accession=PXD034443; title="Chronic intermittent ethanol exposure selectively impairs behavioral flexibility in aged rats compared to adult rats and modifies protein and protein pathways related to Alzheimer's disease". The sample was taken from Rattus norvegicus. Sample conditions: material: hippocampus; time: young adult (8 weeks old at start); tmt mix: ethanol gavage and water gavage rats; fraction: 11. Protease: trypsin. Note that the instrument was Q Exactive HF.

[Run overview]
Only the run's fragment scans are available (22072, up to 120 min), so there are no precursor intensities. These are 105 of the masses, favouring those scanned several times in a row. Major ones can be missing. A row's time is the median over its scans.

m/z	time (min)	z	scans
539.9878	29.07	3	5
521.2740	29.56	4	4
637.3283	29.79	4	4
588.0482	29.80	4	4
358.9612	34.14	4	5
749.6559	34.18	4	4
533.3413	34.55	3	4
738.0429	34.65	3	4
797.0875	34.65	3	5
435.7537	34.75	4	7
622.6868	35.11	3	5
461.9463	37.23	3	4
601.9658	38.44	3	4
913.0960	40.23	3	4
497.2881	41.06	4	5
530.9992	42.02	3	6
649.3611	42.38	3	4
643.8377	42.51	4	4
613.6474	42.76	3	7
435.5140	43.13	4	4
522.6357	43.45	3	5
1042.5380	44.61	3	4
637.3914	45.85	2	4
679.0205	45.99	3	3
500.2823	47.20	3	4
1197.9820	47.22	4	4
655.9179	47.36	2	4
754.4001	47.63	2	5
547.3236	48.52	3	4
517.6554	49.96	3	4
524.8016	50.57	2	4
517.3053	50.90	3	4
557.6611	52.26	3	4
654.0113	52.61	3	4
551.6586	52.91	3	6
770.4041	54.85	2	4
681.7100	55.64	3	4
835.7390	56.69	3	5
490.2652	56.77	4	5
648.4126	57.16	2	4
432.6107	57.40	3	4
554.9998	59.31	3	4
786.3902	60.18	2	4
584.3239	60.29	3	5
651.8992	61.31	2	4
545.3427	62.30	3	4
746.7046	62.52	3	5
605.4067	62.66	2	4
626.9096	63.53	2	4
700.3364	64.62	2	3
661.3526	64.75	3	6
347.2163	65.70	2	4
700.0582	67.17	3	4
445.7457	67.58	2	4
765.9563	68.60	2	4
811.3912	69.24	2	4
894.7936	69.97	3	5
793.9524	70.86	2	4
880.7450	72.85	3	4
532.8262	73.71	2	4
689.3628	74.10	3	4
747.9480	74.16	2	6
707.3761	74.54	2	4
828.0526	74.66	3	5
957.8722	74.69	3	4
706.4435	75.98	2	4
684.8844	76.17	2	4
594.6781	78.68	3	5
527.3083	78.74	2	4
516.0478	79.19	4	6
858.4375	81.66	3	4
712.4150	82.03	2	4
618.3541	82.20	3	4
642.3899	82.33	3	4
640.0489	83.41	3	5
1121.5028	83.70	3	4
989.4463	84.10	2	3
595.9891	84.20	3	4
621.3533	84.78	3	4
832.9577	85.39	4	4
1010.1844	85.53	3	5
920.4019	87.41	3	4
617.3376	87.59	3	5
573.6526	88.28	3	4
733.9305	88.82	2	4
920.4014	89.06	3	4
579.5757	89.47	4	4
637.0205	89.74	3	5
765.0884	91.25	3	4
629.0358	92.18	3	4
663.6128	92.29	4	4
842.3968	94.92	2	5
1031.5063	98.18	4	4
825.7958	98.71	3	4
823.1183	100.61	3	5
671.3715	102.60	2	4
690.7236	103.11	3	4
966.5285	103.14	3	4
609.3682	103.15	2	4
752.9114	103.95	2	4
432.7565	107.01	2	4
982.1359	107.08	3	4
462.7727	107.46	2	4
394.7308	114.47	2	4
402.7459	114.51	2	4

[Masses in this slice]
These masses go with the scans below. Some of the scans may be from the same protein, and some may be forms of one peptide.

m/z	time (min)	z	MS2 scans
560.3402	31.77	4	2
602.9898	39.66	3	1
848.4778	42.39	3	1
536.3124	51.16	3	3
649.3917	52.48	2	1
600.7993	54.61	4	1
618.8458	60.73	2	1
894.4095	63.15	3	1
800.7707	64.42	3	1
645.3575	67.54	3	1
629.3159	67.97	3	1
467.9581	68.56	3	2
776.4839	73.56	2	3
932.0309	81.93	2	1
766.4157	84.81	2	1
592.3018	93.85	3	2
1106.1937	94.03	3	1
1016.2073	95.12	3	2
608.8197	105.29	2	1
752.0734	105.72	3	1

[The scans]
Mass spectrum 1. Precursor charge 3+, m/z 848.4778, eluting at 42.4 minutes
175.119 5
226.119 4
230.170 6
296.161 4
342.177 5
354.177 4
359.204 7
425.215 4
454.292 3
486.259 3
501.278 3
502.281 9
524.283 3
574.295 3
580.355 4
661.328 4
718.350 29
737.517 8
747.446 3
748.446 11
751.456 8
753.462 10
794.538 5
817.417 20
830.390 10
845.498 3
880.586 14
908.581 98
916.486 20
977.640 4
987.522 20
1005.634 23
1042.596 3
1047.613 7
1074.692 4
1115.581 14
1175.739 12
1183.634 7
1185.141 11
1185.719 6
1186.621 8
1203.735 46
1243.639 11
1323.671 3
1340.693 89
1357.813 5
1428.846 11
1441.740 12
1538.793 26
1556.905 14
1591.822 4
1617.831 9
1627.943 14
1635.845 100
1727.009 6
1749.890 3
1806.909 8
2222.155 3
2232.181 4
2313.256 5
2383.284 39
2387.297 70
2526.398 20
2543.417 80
Candidates:
1) (+304.21)-K(+304.21)GNPPTPGAQAVVGSSQPSR (confidence 0.99)
Marked peaks: y1+ at 175.119 | internal QP at 226.119 | internal PPT at 296.161 | y3-NH3+ at 342.177 | internal PGAQ at 354.177 | y3+ at 359.204 | internal PGAQA at 425.215 | internal PGAQAV at 524.283 | y5+ at 574.295 | y6+ at 661.328 | y7+ at 718.350 | b1+ at 737.517 | b2+ at 794.538 | y8+ at 817.417 | a3+ at 880.586 | b3+ at 908.581 | y9+ at 916.486 | a4+ at 977.640 | y10+ at 987.522 | b4+ at 1005.634 | y11+ at 1115.581 | a6+ at 1175.739 | b6-H2O+ at 1185.719 | y12+ at 1186.621 | b6+ at 1203.735 | y13+ at 1243.639 | y14-NH3+ at 1323.671 | y14+ at 1340.693 | b8+ at 1357.813 | b9+ at 1428.846 | y15+ at 1441.740 | y16+ at 1538.793 | b10+ at 1556.905 | y17-H2O+ at 1617.831 | b11+ at 1627.943 | y17+ at 1635.845 | b12+ at 1727.009 | y18+ at 1749.890 | y19+ at 1806.909 | prec+ at 2543.417

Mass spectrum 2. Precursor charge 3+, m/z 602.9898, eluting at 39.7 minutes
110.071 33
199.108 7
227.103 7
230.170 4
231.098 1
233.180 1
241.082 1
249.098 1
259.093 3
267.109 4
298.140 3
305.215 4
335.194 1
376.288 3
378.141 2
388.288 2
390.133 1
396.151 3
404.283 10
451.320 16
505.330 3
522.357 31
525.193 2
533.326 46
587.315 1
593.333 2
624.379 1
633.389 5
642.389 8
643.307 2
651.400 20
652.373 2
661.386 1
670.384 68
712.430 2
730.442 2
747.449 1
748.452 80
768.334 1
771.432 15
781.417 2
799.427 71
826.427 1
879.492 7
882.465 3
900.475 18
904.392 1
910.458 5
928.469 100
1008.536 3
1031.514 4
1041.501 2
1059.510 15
Candidates:
1) (+304.21)-VEHEEMPEAK(+304.21) (confidence 0.99)
Marked peaks: H immonium at 110.071 | internal PE-CO at 199.108 | internal PE at 227.103 | internal EE-CO at 231.098 | internal EE-H2O at 241.082 | internal EH-H2O at 249.098 | internal EE at 259.093 | internal EH at 267.109 | internal PEA at 298.140 | intact tag at 305.215 | a1+ at 376.288 | internal EHE-H2O at 378.141 | internal EEM at 390.133 | internal EHE at 396.151 | b1+ at 404.283 | y1+ at 451.320 | a2+ at 505.330 | y2+ at 522.357 | internal EHEE at 525.193 | b2+ at 533.326 | y3-H2O+ at 633.389 | a3+ at 642.389 | b8++ at 643.307 | y3+ at 651.400 | b3-H2O+ at 652.373 | b3+ at 670.384 | y4-H2O+ at 730.442 | y4+ at 748.452 | a4+ at 771.432 | b4-H2O+ at 781.417 | b4+ at 799.427 | y5+ at 879.492 | a5+ at 900.475 | b5-H2O+ at 910.458 | b5+ at 928.469 | y6+ at 1008.536 | a6+ at 1031.514 | b6-H2O+ at 1041.501 | b6+ at 1059.510

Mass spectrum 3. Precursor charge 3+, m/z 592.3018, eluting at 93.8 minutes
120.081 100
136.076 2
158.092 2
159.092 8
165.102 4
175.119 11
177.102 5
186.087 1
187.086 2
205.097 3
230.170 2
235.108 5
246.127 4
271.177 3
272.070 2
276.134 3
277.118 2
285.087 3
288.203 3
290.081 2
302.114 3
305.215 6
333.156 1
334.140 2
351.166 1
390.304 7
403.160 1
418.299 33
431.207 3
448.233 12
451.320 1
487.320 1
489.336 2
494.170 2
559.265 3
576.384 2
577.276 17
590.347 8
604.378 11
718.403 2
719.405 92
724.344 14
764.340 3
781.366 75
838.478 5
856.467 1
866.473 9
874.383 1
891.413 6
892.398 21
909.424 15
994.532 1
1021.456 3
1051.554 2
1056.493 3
Candidates:
1) (+304.21)-LWDFQGFEC(+57.02)IR (confidence 0.99)
Marked peaks: F immonium at 120.081 | y1-NH3+ at 158.092 | W immonium at 159.092 | y1+ at 175.119 | internal GF-CO at 177.102 | internal QG at 186.087 | internal GF at 205.097 | y2-NH3+ at 271.177 | internal EC(+57.02)-H2O at 272.070 | internal FQ at 276.134 | internal FE at 277.118 | y2+ at 288.203 | internal EC(+57.02) at 290.081 | internal WD at 302.114 | intact tag at 305.215 | internal FQG at 333.156 | internal GFE at 334.140 | a1+ at 390.304 | b1+ at 418.299 | y3-NH3+ at 431.207 | y3+ at 448.233 | internal GFEC(+57.02) at 494.170 | y4-H2O+ at 559.265 | a2+ at 576.384 | y4+ at 577.276 | b2+ at 604.378 | b3+ at 719.405 | y5+ at 724.344 | y6-NH3+ at 764.340 | y6+ at 781.366 | a4+ at 838.478 | b4+ at 866.473 | y7-H2O+ at 891.413 | y7-NH3+ at 892.398 | y7+ at 909.424 | b5+ at 994.532 | b6+ at 1051.554 | y8+ at 1056.493

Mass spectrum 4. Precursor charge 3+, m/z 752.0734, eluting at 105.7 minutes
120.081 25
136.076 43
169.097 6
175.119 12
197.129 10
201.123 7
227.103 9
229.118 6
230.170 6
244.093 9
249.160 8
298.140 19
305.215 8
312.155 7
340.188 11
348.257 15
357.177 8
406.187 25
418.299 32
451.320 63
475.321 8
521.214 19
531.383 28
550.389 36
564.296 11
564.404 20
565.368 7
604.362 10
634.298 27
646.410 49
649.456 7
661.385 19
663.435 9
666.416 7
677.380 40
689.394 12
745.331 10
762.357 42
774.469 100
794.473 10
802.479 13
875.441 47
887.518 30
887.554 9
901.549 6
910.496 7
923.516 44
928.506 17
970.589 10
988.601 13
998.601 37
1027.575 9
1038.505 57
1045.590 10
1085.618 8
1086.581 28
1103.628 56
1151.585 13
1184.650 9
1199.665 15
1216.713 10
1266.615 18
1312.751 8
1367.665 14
Candidates:
1) (+304.21)-LLDQLTDIYLQLDC(+57.02)AR (confidence 0.99)
Marked peaks: Y immonium at 136.076 | y1+ at 175.119 | internal LD-CO at 201.123 | internal LD at 229.118 | internal DQ at 244.093 | intact tag at 305.215 | internal LDQ at 357.177 | y3+ at 406.187 | b1+ at 418.299 | y4+ at 521.214 | b2+ at 531.383 | y5+ at 634.298 | b3+ at 646.410 | y6-NH3+ at 745.331 | y6+ at 762.357 | b4+ at 774.469 | y7+ at 875.441 | b5+ at 887.554 | b6-H2O+ at 970.589 | b6+ at 988.601 | y8+ at 1038.505 | b7-H2O+ at 1085.618 | b7+ at 1103.628 | y9+ at 1151.585 | b8+ at 1216.713 | y10+ at 1266.615 | y11+ at 1367.665

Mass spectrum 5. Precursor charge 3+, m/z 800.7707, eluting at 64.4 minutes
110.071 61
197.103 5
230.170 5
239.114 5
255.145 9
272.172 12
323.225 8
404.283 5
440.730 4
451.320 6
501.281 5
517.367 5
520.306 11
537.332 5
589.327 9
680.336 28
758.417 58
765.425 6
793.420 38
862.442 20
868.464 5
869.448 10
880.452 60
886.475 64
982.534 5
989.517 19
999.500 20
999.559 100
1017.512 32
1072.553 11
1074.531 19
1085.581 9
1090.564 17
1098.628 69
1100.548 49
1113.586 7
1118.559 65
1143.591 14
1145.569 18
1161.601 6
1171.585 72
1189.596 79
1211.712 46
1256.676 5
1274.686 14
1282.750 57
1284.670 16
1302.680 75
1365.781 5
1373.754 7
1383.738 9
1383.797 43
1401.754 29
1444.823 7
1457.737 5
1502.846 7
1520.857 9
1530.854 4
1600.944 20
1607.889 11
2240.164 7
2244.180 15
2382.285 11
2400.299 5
Candidates:
1) (+304.21)-SQC(+57.02)ISHTALVLQGSLTQPR (confidence 0.99)
Marked peaks: H immonium at 110.071 | internal HT at 239.114 | y2-NH3+ at 255.145 | y2+ at 272.172 | y4+ at 501.281 | b2+ at 520.306 | b3+ at 680.336 | y7+ at 758.417 | a4+ at 765.425 | b4+ at 793.420 | b5-H2O+ at 862.442 | y8-H2O+ at 868.464 | y8-NH3+ at 869.448 | b5+ at 880.452 | y8+ at 886.475 | y9-NH3+ at 982.534 | a6+ at 989.517 | b6-H2O+ at 999.500 | y9+ at 999.559 | b6+ at 1017.512 | a7+ at 1090.564 | y10+ at 1098.628 | b7-H2O+ at 1100.548 | b7+ at 1118.559 | a8+ at 1161.601 | b8-H2O+ at 1171.585 | b8+ at 1189.596 | y11+ at 1211.712 | a9+ at 1274.686 | y12+ at 1282.750 | b9-H2O+ at 1284.670 | b9+ at 1302.680 | y13-H2O+ at 1365.781 | a10+ at 1373.754 | b10-H2O+ at 1383.738 | y13+ at 1383.797 | b10+ at 1401.754 | y14-H2O+ at 1502.846 | y14+ at 1520.857 | y15+ at 1607.889 | prec+ at 2400.299

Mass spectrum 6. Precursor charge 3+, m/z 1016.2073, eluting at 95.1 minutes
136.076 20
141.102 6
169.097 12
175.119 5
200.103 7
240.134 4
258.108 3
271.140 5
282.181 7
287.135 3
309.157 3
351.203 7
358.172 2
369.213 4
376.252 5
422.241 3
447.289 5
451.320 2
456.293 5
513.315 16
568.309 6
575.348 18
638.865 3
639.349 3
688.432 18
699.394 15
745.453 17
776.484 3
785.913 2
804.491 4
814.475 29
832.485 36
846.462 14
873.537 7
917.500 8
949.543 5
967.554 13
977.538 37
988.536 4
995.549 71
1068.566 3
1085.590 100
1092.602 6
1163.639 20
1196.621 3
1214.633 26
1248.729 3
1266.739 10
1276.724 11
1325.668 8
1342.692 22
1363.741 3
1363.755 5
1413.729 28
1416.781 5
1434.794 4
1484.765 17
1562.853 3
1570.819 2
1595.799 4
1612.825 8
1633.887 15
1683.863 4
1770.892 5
Candidates:
1) (+304.21)-AAQLGSYPALSAQAAQEPAAFWGPLAR (confidence 0.99)
Marked peaks: Y immonium at 136.076 | internal PA-CO at 141.102 | internal PA at 169.097 | y1+ at 175.119 | internal AQ at 200.103 | internal PAA at 240.134 | internal QE at 258.108 | internal AQA at 271.140 | internal PAL at 282.181 | internal SAQ at 287.135 | internal SAQA at 358.172 | internal PALS at 369.213 | b1+ at 376.252 | b2+ at 447.289 | y4+ at 456.293 | y5+ at 513.315 | internal PALSAQ at 568.309 | b3+ at 575.348 | b4+ at 688.432 | y6+ at 699.394 | b5+ at 745.453 | a6+ at 804.491 | b6-H2O+ at 814.475 | b6+ at 832.485 | y7+ at 846.462 | y8+ at 917.500 | a7+ at 967.554 | b7-H2O+ at 977.538 | y9+ at 988.536 | b7+ at 995.549 | y10-NH3+ at 1068.566 | y10+ at 1085.590 | b8+ at 1092.602 | b9+ at 1163.639 | y11-H2O+ at 1196.621 | y11+ at 1214.633 | a10+ at 1248.729 | b10+ at 1276.724 | y12-NH3+ at 1325.668 | y12+ at 1342.692 | b11+ at 1363.755 | y13+ at 1413.729 | b12-H2O+ at 1416.781 | b12+ at 1434.794 | y14+ at 1484.765 | b13+ at 1562.853 | y15-NH3+ at 1595.799 | y15+ at 1612.825 | b14+ at 1633.887 | y16+ at 1683.863 | y17+ at 1770.892

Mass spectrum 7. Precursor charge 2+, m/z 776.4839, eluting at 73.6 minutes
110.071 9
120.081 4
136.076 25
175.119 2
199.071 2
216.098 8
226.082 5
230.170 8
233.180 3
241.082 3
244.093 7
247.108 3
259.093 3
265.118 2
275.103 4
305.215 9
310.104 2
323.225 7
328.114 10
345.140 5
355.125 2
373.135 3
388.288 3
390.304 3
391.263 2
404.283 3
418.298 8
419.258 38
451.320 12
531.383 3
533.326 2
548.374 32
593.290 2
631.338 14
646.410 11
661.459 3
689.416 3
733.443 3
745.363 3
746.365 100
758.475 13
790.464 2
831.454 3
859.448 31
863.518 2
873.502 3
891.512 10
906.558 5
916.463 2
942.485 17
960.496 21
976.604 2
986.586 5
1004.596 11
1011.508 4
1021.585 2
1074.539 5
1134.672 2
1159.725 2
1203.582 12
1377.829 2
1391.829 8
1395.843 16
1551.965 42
Candidates:
1) (+304.21)-LLDSGTLPK(+304.21) (confidence 0.99)
Marked peaks: intact tag at 305.215 | a1+ at 390.304 | b1+ at 418.298 | y1+ at 451.320 | b2+ at 531.383 | y2+ at 548.374 | b3+ at 646.410 | y3+ at 661.459 | b4+ at 733.443 | b5+ at 790.464 | a6+ at 863.518 | b6-H2O+ at 873.502 | b6+ at 891.512 | y6+ at 906.558 | a7+ at 976.604 | b7-H2O+ at 986.586 | b7+ at 1004.596 | y7+ at 1021.585 | y8+ at 1134.672 | prec+ at 1551.965

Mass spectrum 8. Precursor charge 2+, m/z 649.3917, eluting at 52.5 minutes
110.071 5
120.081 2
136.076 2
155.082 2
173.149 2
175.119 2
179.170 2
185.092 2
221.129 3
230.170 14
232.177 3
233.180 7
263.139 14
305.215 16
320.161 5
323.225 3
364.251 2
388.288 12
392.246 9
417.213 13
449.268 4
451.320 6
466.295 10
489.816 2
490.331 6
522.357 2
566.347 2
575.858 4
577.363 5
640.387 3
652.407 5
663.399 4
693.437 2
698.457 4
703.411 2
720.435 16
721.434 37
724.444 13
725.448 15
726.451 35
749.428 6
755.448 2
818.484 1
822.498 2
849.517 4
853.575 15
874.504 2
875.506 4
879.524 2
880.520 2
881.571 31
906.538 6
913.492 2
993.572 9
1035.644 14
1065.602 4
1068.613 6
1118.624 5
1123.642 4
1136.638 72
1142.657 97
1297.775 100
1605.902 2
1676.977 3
Candidates:
1) (+304.21)-SGK(+304.21)PGPF (confidence 0.95)
Marked peaks: F immonium at 120.081 | y2+ at 263.139 | intact tag at 305.215 | y3+ at 320.161 | a1+ at 364.251 | b1+ at 392.246 | y4+ at 417.213 | b2+ at 449.268 | b4++ at 489.816 | prec-H2O++ at 640.387 | y5+ at 849.517 | a3+ at 853.575 | b3+ at 881.571 | y6+ at 906.538 | b5+ at 1035.644 | prec+ at 1297.775

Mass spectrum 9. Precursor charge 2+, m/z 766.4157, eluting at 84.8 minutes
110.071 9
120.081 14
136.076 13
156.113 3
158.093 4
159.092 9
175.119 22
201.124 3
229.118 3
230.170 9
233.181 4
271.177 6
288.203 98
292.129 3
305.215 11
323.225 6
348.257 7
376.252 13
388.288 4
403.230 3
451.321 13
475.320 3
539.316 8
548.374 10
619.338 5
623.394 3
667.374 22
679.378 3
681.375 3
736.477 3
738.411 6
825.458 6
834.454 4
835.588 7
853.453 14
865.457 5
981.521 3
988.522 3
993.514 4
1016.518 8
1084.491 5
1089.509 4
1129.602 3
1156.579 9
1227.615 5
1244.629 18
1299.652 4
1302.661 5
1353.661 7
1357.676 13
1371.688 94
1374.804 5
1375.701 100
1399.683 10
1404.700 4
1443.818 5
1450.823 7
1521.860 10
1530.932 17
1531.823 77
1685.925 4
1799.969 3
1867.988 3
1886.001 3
Candidates:
1) (+304.21)-AYQWYLDLR (confidence 0.99)
Marked peaks: Y immonium at 136.076 | y1-NH3+ at 158.093 | W immonium at 159.092 | y1+ at 175.119 | y2-NH3+ at 271.177 | y2+ at 288.203 | intact tag at 305.215 | a1+ at 348.257 | b1+ at 376.252 | y3+ at 403.230 | b2+ at 539.316 | b3+ at 667.374 | y5+ at 679.378 | a4+ at 825.458 | b4+ at 853.453 | y6+ at 865.457 | a5+ at 988.522 | y7+ at 993.514 | b5+ at 1016.518 | b6+ at 1129.602 | y8+ at 1156.579 | b7+ at 1244.629 | prec+ at 1531.823

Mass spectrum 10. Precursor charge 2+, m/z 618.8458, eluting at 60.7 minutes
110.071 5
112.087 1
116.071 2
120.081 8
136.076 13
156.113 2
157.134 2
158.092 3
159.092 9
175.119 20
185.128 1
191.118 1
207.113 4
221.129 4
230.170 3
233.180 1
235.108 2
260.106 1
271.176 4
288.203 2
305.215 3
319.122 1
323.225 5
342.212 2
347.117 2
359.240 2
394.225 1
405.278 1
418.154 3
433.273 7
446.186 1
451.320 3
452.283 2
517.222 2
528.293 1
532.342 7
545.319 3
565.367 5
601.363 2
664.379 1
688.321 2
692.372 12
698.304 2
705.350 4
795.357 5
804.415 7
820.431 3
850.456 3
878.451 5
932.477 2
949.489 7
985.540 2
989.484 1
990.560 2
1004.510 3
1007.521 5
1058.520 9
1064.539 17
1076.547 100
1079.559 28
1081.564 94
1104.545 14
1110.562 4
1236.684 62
Candidates:
1) (+304.21)-QVC(+57.02)WALR (confidence 0.99)
Marked peaks: R-NH3 immonium at 112.087 | y1-NH3+ at 158.092 | W immonium at 159.092 | y1+ at 175.119 | y2-NH3+ at 271.176 | y2+ at 288.203 | intact tag at 305.215 | y3-NH3+ at 342.212 | y3+ at 359.240 | a1+ at 405.278 | b1+ at 433.273 | y4-NH3+ at 528.293 | b2+ at 532.342 | y4+ at 545.319 | a3+ at 664.379 | y5-NH3+ at 688.321 | b3+ at 692.372 | y5+ at 705.350 | y6+ at 804.415 | a4+ at 850.456 | b4+ at 878.451 | b5+ at 949.489 | prec+ at 1236.684

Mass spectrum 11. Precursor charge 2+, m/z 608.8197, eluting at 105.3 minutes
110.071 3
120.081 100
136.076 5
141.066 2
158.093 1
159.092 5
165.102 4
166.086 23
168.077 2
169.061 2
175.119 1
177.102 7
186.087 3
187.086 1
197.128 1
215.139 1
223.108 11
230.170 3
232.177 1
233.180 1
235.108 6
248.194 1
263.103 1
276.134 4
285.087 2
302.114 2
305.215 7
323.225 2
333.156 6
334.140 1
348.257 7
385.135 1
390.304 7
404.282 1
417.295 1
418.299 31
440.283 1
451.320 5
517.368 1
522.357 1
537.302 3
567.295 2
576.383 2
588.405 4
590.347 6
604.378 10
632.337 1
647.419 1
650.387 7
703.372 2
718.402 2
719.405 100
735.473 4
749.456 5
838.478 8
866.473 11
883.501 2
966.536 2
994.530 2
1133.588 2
Against scan 3, this peptide measures about 558.26 Da lighter. The peaks in common include scan 3's b1+, b2+, b3+, b4+ and b5+. Moved by the same mass: scan 3's y5+ to 166.086 (y1+ here), y6+ to 223.108 (y2+ here).
Candidates:
1) (+304.21)-LWDFQGF (confidence 0.98)
Marked peaks: F immonium at 120.081 | internal QG-CO at 158.093 | W immonium at 159.092 | y1+ at 166.086 | internal QG at 186.087 | y2+ at 223.108 | internal DF-CO at 235.108 | internal DF at 263.103 | internal FQ at 276.134 | internal WD at 302.114 | intact tag at 305.215 | y3-H2O+ at 333.156 | y3-NH3+ at 334.140 | a1+ at 390.304 | b1+ at 418.299 | a2+ at 576.383 | b2+ at 604.378 | b3+ at 719.405 | a4+ at 838.478 | b4+ at 866.473 | a5+ at 966.536 | b5+ at 994.530

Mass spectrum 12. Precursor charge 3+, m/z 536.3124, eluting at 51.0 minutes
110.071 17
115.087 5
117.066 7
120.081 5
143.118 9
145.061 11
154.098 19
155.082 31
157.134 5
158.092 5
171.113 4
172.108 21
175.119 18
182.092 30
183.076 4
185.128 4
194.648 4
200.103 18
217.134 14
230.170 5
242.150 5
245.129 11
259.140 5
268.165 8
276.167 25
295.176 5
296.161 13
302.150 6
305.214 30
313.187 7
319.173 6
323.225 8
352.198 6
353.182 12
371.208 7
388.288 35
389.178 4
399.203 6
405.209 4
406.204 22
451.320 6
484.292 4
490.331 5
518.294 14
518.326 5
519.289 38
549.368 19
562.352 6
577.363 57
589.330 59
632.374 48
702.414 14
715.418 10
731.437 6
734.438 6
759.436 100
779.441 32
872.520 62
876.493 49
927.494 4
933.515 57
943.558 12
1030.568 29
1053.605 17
Candidates:
1) SGK(+304.21)PGPFLLSGSR (confidence 0.99)
Marked peaks: a2+ at 117.066 | F immonium at 120.081 | b2+ at 145.061 | y1-NH3+ at 158.092 | y1+ at 175.119 | y3-NH3+ at 302.150 | intact tag at 305.214 | y3+ at 319.173 | y4-NH3+ at 389.178 | internal PGPF at 399.203 | y4+ at 406.204 | y5+ at 519.289 | a3+ at 549.368 | b3+ at 577.363 | y6+ at 632.374 | b5+ at 731.437 | y7+ at 779.441 | y8+ at 876.493 | y9+ at 933.515 | y10+ at 1030.568

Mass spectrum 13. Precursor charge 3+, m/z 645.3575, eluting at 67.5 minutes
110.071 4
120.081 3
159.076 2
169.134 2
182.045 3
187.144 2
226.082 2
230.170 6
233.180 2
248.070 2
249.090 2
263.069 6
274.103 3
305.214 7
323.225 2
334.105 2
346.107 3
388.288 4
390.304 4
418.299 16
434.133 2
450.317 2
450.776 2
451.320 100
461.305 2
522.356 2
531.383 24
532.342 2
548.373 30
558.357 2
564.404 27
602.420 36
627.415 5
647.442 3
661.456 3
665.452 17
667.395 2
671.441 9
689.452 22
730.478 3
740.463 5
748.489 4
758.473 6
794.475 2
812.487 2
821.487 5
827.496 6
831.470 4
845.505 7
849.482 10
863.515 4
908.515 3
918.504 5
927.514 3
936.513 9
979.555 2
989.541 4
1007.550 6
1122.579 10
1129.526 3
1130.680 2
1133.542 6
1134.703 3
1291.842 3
Candidates:
1) (+304.21)-LLASC(+57.02)SADM(+15.99)TIK(+304.21) (confidence 0.99)
Marked peaks: internal AS at 159.076 | internal SC(+57.02) at 248.070 | internal M(+15.99)T at 249.090 | internal DM(+15.99) at 263.069 | internal SAD at 274.103 | intact tag at 305.214 | internal ADM(+15.99) at 334.105 | a1+ at 390.304 | b1+ at 418.299 | internal C(+57.02)SAD at 434.133 | y1+ at 451.320 | b2+ at 531.383 | y2+ at 564.404 | b3+ at 602.420 | y3-H2O+ at 647.442 | a4+ at 661.456 | y3+ at 665.452 | b4-H2O+ at 671.441 | b4+ at 689.452 | y4-CH4SO+ at 748.489 | y4-H2O+ at 794.475 | y4+ at 812.487 | a5+ at 821.487 | b5-H2O+ at 831.470 | b5+ at 849.482 | y5-CH4SO+ at 863.515 | a6+ at 908.515 | b6-H2O+ at 918.504 | y5+ at 927.514 | b6+ at 936.513 | a7+ at 979.555 | b7-H2O+ at 989.541 | b7+ at 1007.550 | b8+ at 1122.579

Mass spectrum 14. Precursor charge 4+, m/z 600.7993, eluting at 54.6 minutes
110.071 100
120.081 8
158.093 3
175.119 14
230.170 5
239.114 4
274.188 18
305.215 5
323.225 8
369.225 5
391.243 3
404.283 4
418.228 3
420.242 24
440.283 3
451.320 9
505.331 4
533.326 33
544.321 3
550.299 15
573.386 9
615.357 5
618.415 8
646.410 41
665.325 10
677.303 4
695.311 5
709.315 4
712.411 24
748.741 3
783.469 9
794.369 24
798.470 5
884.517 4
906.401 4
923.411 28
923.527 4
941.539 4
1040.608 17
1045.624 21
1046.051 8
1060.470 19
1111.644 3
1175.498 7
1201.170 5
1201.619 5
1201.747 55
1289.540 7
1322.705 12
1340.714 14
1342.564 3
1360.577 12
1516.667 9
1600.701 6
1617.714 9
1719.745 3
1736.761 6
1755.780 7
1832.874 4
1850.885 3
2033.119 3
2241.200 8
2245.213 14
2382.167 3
Candidates:
1) (+304.21)-DLIHTGVANDHEEDFEVR (confidence 0.99)
Marked peaks: H immonium at 110.071 | F immonium at 120.081 | y1-NH3+ at 158.093 | y1+ at 175.119 | internal HT at 239.114 | y2+ at 274.188 | intact tag at 305.215 | b1+ at 420.242 | a2+ at 505.331 | b2+ at 533.326 | y4+ at 550.299 | a3+ at 618.415 | b3+ at 646.410 | y5+ at 665.325 | b4+ at 783.469 | y6+ at 794.369 | b5+ at 884.517 | y7+ at 923.411 | b6-H2O+ at 923.527 | b6+ at 941.539 | b7+ at 1040.608 | y8+ at 1060.470 | b8+ at 1111.644 | y9+ at 1175.498 | y10+ at 1289.540 | b10-H2O+ at 1322.705 | b10+ at 1340.714 | y11-H2O+ at 1342.564 | y11+ at 1360.577 | y13+ at 1516.667 | y14-NH3+ at 1600.701 | y14+ at 1617.714 | y15-H2O+ at 1736.761 | b14-H2O+ at 1832.874 | b14+ at 1850.885

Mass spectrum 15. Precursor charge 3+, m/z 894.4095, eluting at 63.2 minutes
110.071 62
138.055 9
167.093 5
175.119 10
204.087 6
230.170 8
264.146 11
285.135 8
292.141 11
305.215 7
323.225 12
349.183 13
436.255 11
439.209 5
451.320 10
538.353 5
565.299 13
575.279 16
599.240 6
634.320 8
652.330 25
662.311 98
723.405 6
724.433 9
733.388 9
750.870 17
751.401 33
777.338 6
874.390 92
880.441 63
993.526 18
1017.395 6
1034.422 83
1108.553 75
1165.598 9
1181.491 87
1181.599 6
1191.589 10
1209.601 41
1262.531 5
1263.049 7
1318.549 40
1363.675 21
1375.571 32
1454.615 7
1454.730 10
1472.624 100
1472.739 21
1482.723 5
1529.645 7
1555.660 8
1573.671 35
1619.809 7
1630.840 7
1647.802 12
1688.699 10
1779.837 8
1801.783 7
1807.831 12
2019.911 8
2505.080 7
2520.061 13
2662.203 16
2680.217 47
Candidates:
1) (+304.21)-MESVELDTPGHFC(+57.02)PDSPESSR (confidence 0.99)
Marked peaks: H immonium at 110.071 | y1+ at 175.119 | internal HF at 285.135 | internal PGH at 292.141 | intact tag at 305.215 | y3+ at 349.183 | b1+ at 436.255 | internal PGHF at 439.209 | b2+ at 565.299 | y5+ at 575.279 | internal PGHFC(+57.02) at 599.240 | b3-H2O+ at 634.320 | b3+ at 652.330 | y6+ at 662.311 | a4+ at 723.405 | b4-H2O+ at 733.388 | b11++ at 750.870 | b4+ at 751.401 | y7+ at 777.338 | y8+ at 874.390 | b5+ at 880.441 | b6+ at 993.526 | y9-NH3+ at 1017.395 | y9+ at 1034.422 | b7+ at 1108.553 | y10+ at 1181.491 | a8+ at 1181.599 | b8-H2O+ at 1191.589 | b8+ at 1209.601 | y11+ at 1318.549 | b10+ at 1363.675 | y12+ at 1375.571 | y13-H2O+ at 1454.615 | y13+ at 1472.624 | b11-H2O+ at 1482.723 | y14-H2O+ at 1555.660 | y14+ at 1573.671 | a12+ at 1619.809 | b12+ at 1647.802 | y15+ at 1688.699 | a13+ at 1779.837 | y16+ at 1801.783 | b13+ at 1807.831 | b15+ at 2019.911

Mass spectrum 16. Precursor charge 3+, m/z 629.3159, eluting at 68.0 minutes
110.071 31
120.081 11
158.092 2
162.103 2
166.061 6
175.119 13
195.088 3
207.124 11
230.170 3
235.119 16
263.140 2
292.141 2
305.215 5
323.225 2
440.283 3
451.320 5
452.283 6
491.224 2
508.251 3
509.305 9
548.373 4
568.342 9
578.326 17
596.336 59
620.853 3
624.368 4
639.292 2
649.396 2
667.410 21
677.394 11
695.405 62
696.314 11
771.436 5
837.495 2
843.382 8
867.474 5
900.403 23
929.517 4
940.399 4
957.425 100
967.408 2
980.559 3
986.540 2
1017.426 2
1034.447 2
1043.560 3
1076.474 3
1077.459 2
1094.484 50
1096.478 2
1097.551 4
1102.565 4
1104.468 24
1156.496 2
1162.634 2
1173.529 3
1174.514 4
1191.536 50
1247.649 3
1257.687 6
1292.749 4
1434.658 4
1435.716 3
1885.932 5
Candidates:
1) (+304.21)-FGSVPHGGFGMGFER (confidence 0.99)
Marked peaks: H immonium at 110.071 | F immonium at 120.081 | y1-NH3+ at 158.092 | y1+ at 175.119 | internal HG at 195.088 | internal PH-CO at 207.124 | internal PH at 235.119 | internal PHG at 292.141 | intact tag at 305.215 | b1+ at 452.283 | y4-NH3+ at 491.224 | y4+ at 508.251 | b2+ at 509.305 | a3+ at 568.342 | b3-H2O+ at 578.326 | b3+ at 596.336 | y5+ at 639.292 | a4+ at 667.410 | b4-H2O+ at 677.394 | b4+ at 695.405 | y6+ at 696.314 | y7+ at 843.382 | y8+ at 900.403 | b6+ at 929.517 | y9-NH3+ at 940.399 | y9+ at 957.425 | b7+ at 986.540 | b8+ at 1043.560 | y10-H2O+ at 1076.474 | y10-NH3+ at 1077.459 | y10+ at 1094.484 | y11-H2O+ at 1173.529 | y11-NH3+ at 1174.514 | y11+ at 1191.536 | b10+ at 1247.649 | y14+ at 1434.658 | b12+ at 1435.716 | prec+ at 1885.932

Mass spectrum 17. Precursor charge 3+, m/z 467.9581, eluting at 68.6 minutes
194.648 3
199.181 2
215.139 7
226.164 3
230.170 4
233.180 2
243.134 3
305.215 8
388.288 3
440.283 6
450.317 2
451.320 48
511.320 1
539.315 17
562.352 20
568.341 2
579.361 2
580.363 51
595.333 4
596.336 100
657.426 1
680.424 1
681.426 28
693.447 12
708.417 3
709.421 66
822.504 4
Candidates:
1) (+304.21)-YAGLLEK(+304.21) (confidence 0.99)
Marked peaks: internal LE-CO at 215.139 | y1++ at 226.164 | internal LE at 243.134 | intact tag at 305.215 | a1+ at 440.283 | y1+ at 451.320 | a2+ at 511.320 | b2+ at 539.315 | y2-H2O+ at 562.352 | a3+ at 568.341 | y2+ at 580.363 | b3+ at 596.336 | a4+ at 681.426 | y3+ at 693.447 | b4+ at 709.421 | b5+ at 822.504

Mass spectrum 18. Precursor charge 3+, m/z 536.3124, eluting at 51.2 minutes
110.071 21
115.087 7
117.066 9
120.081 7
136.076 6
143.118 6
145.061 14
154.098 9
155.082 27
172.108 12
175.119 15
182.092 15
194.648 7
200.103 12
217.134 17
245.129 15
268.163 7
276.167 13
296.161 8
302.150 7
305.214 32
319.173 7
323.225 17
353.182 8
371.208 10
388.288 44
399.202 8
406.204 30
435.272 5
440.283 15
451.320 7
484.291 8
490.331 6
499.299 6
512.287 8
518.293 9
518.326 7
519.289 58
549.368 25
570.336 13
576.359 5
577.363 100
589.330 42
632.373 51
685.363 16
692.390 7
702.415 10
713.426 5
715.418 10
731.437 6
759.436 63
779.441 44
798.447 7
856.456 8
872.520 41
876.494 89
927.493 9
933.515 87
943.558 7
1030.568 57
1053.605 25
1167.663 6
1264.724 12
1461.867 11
Same precursor as scan 12 and at about the same time. The peaks in common include that scan's y3+, y4+, y5+, y6+, y7+, y8+, y9+ and y10+.
Candidates:
1) SGK(+304.21)PGPFLLSGSR (confidence 0.99)
Marked peaks: a2+ at 117.066 | F immonium at 120.081 | b2+ at 145.061 | internal PG at 155.082 | y1+ at 175.119 | internal PF-CO at 217.134 | internal PF at 245.129 | y3-NH3+ at 302.150 | intact tag at 305.214 | y3+ at 319.173 | internal PGPF at 399.202 | y4+ at 406.204 | internal GK(+304.21) at 490.331 | internal PGPFL at 512.287 | y5+ at 519.289 | a3+ at 549.368 | b3+ at 577.363 | y6+ at 632.373 | b5-H2O+ at 713.426 | b5+ at 731.437 | y7+ at 779.441 | y8+ at 876.494 | y9+ at 933.515 | y10+ at 1030.568

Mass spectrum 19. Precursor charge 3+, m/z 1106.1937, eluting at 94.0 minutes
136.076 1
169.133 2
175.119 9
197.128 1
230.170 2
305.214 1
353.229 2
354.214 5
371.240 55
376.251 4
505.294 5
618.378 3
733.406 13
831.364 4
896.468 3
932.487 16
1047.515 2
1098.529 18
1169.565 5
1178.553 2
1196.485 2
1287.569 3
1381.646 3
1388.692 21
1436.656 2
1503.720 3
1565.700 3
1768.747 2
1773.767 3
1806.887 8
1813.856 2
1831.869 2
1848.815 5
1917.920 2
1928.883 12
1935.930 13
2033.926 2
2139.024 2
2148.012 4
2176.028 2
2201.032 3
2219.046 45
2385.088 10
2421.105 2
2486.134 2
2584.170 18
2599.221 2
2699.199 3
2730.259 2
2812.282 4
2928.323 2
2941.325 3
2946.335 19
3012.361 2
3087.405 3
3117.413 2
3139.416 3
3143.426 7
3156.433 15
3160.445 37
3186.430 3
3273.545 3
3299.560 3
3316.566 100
Candidates:
1) (+304.21)-AEIDYSDAPDEFRDPLMDTLMTDPVR (confidence 0.99)
Marked peaks: Y immonium at 136.076 | internal PV-CO at 169.133 | y1+ at 175.119 | internal PV at 197.128 | intact tag at 305.214 | y3-H2O+ at 353.229 | y3-NH3+ at 354.214 | y3+ at 371.240 | b1+ at 376.251 | b2+ at 505.294 | b3+ at 618.378 | b4+ at 733.406 | b5+ at 896.468 | y8+ at 932.487 | y9+ at 1047.515 | b7+ at 1098.529 | b8+ at 1169.565 | y10+ at 1178.553 | b10+ at 1381.646 | y12+ at 1388.692 | y13+ at 1503.720 | y15+ at 1806.887 | b13+ at 1813.856 | y16-H2O+ at 1917.920 | b14+ at 1928.883 | y16+ at 1935.930 | y17-NH3+ at 2033.926 | b16+ at 2139.024 | y18+ at 2148.012 | y19-H2O+ at 2201.032 | y19+ at 2219.046 | b18+ at 2385.088 | y21+ at 2421.105 | b19+ at 2486.134 | y22+ at 2584.170 | b20+ at 2599.221 | y23+ at 2699.199 | b21+ at 2730.259 | y24+ at 2812.282 | b23-H2O+ at 2928.323 | y25+ at 2941.325 | b23+ at 2946.335 | prec+ at 3316.566

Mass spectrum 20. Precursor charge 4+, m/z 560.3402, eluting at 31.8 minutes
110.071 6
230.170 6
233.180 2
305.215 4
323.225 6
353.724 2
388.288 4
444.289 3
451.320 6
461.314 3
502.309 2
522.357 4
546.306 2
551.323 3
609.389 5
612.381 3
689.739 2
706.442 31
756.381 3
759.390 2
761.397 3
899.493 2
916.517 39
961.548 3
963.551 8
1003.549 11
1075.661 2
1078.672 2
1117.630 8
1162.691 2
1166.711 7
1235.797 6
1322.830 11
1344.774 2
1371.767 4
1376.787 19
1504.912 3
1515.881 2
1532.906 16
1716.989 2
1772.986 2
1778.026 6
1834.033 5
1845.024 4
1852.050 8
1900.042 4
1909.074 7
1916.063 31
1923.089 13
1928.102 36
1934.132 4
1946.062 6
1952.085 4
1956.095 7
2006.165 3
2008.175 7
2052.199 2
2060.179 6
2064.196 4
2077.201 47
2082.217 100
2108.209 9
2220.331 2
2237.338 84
Candidates:
1) (+304.21)-RPAATDSPK(+304.21)PSAK(+304.21) (confidence 0.99)
Marked peaks: intact tag at 305.215 | y4++ at 353.724 | y1+ at 451.320 | b1+ at 461.314 | y2+ at 522.357 | y3+ at 609.389 | b3-NH3+ at 612.381 | y4+ at 706.442 | b6-NH3+ at 899.493 | b6+ at 916.517 | b7+ at 1003.549 | y6+ at 1235.797 | y7+ at 1322.830 | a9+ at 1504.912 | b9-NH3+ at 1515.881 | b9+ at 1532.906 | b11+ at 1716.989 | y12+ at 1778.026

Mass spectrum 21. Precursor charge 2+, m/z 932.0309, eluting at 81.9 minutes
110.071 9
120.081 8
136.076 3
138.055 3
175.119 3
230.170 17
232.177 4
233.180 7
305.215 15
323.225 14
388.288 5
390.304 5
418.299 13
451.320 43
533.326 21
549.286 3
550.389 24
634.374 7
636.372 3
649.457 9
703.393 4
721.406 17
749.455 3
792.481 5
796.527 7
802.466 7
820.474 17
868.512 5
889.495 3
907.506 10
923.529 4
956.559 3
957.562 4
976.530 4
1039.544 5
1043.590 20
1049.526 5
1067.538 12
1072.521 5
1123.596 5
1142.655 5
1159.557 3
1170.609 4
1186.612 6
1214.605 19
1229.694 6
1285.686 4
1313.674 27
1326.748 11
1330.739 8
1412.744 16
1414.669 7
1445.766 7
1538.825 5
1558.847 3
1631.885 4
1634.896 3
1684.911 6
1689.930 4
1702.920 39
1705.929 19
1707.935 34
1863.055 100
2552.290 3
Candidates:
1) (+304.21)-LDTSVSC(+57.02)FVVK(+304.21) (confidence 0.99)
Marked peaks: F immonium at 120.081 | intact tag at 305.215 | a1+ at 390.304 | b1+ at 418.299 | y1+ at 451.320 | b2+ at 533.326 | y2+ at 550.389 | b3+ at 634.374 | y3+ at 649.457 | b4-H2O+ at 703.393 | b4+ at 721.406 | a5+ at 792.481 | y4+ at 796.527 | b5-H2O+ at 802.466 | b5+ at 820.474 | b6-H2O+ at 889.495 | b6+ at 907.506 | y5+ at 956.559 | y5+ isotope at 957.562 | a7+ at 1039.544 | y6+ at 1043.590 | b7-H2O+ at 1049.526 | b7+ at 1067.538 | y7+ at 1142.655 | a8+ at 1186.612 | b8+ at 1214.605 | y8+ at 1229.694 | a9+ at 1285.686 | b9+ at 1313.674 | y9+ at 1330.739 | b10+ at 1412.744 | y10+ at 1445.766 | prec+ at 1863.055

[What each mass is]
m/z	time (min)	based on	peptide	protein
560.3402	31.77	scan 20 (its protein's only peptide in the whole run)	(+304.21)-RPAATDSPK(+304.21)PSAK(+304.21)	Mllt1 (rests on one peptide)
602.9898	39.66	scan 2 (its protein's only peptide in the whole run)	(+304.21)-VEHEEMPEAK(+304.21)	C10h17orf75 (rests on one peptide)
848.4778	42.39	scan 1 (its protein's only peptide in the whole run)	(+304.21)-K(+304.21)GNPPTPGAQAVVGSSQPSR	Zfp598 (rests on one peptide)
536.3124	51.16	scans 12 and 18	SGK(+304.21)PGPFLLSGSR	Pafah1b1
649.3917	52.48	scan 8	(+304.21)-SGK(+304.21)PGPF	Pafah1b1
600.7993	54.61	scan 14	(+304.21)-DLIHTGVANDHEEDFEVR	Tnpo3
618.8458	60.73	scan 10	(+304.21)-QVC(+57.02)WALR	Tnpo3
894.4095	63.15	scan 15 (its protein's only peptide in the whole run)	(+304.21)-MESVELDTPGHFC(+57.02)PDSPESSR	Ankrd34a (rests on one peptide)
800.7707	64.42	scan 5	(+304.21)-SQC(+57.02)ISHTALVLQGSLTQPR	Ube4b
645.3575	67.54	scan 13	(+304.21)-LLASC(+57.02)SADM(+15.99)TIK(+304.21)	Pafah1b1
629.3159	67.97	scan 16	(+304.21)-FGSVPHGGFGMGFER	Nars2
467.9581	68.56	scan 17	(+304.21)-YAGLLEK(+304.21)	Pafah1b1
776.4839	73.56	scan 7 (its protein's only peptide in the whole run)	(+304.21)-LLDSGTLPK(+304.21)	Nhlrc2 (rests on one peptide)
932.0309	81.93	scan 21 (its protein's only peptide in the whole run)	(+304.21)-LDTSVSC(+57.02)FVVK(+304.21)	Uvrag (rests on one peptide)
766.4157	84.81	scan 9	(+304.21)-AYQWYLDLR	Nars2
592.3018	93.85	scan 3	(+304.21)-LWDFQGFEC(+57.02)IR	Pafah1b1
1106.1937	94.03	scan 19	(+304.21)-AEIDYSDAPDEFRDPLMDTLMTDPVR	Ube4b
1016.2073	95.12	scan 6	(+304.21)-AAQLGSYPALSAQAAQEPAAFWGPLAR	Acss1
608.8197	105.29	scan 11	(+304.21)-LWDFQGF	Pafah1b1
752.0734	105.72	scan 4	(+304.21)-LLDQLTDIYLQLDC(+57.02)AR	Ube4b

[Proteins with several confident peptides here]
- Scans 3, 8, 11, 12, 13, 17 and 18: 6 peptides of Platelet-activating factor acetylhydrolase IB subunit alpha (Pafah1b1, P63004). These scans cover residues 47-53, 164-186 and 304-316 of its 410 residues.
- Scans 4, 5 and 19: 3 peptides of Ubiquitin conjugation factor E4 (Ube4b, A0A8I6GAW9). These scans cover residues 548-566, 1237-1252 and 1307-1332 of its 1388 residues.
- Scans 9 and 16: 2 peptides of Asparaginyl-tRNA synthetase (Nars2, A0A8I6A5J1). These scans cover residues 427-435 and 437-451 of its 477 residues.
- Scans 10 and 14: 2 peptides of Transportin 3 (Tnpo3, D4AAM0). These scans cover residues 801-818 and 910-916 of its 923 residues.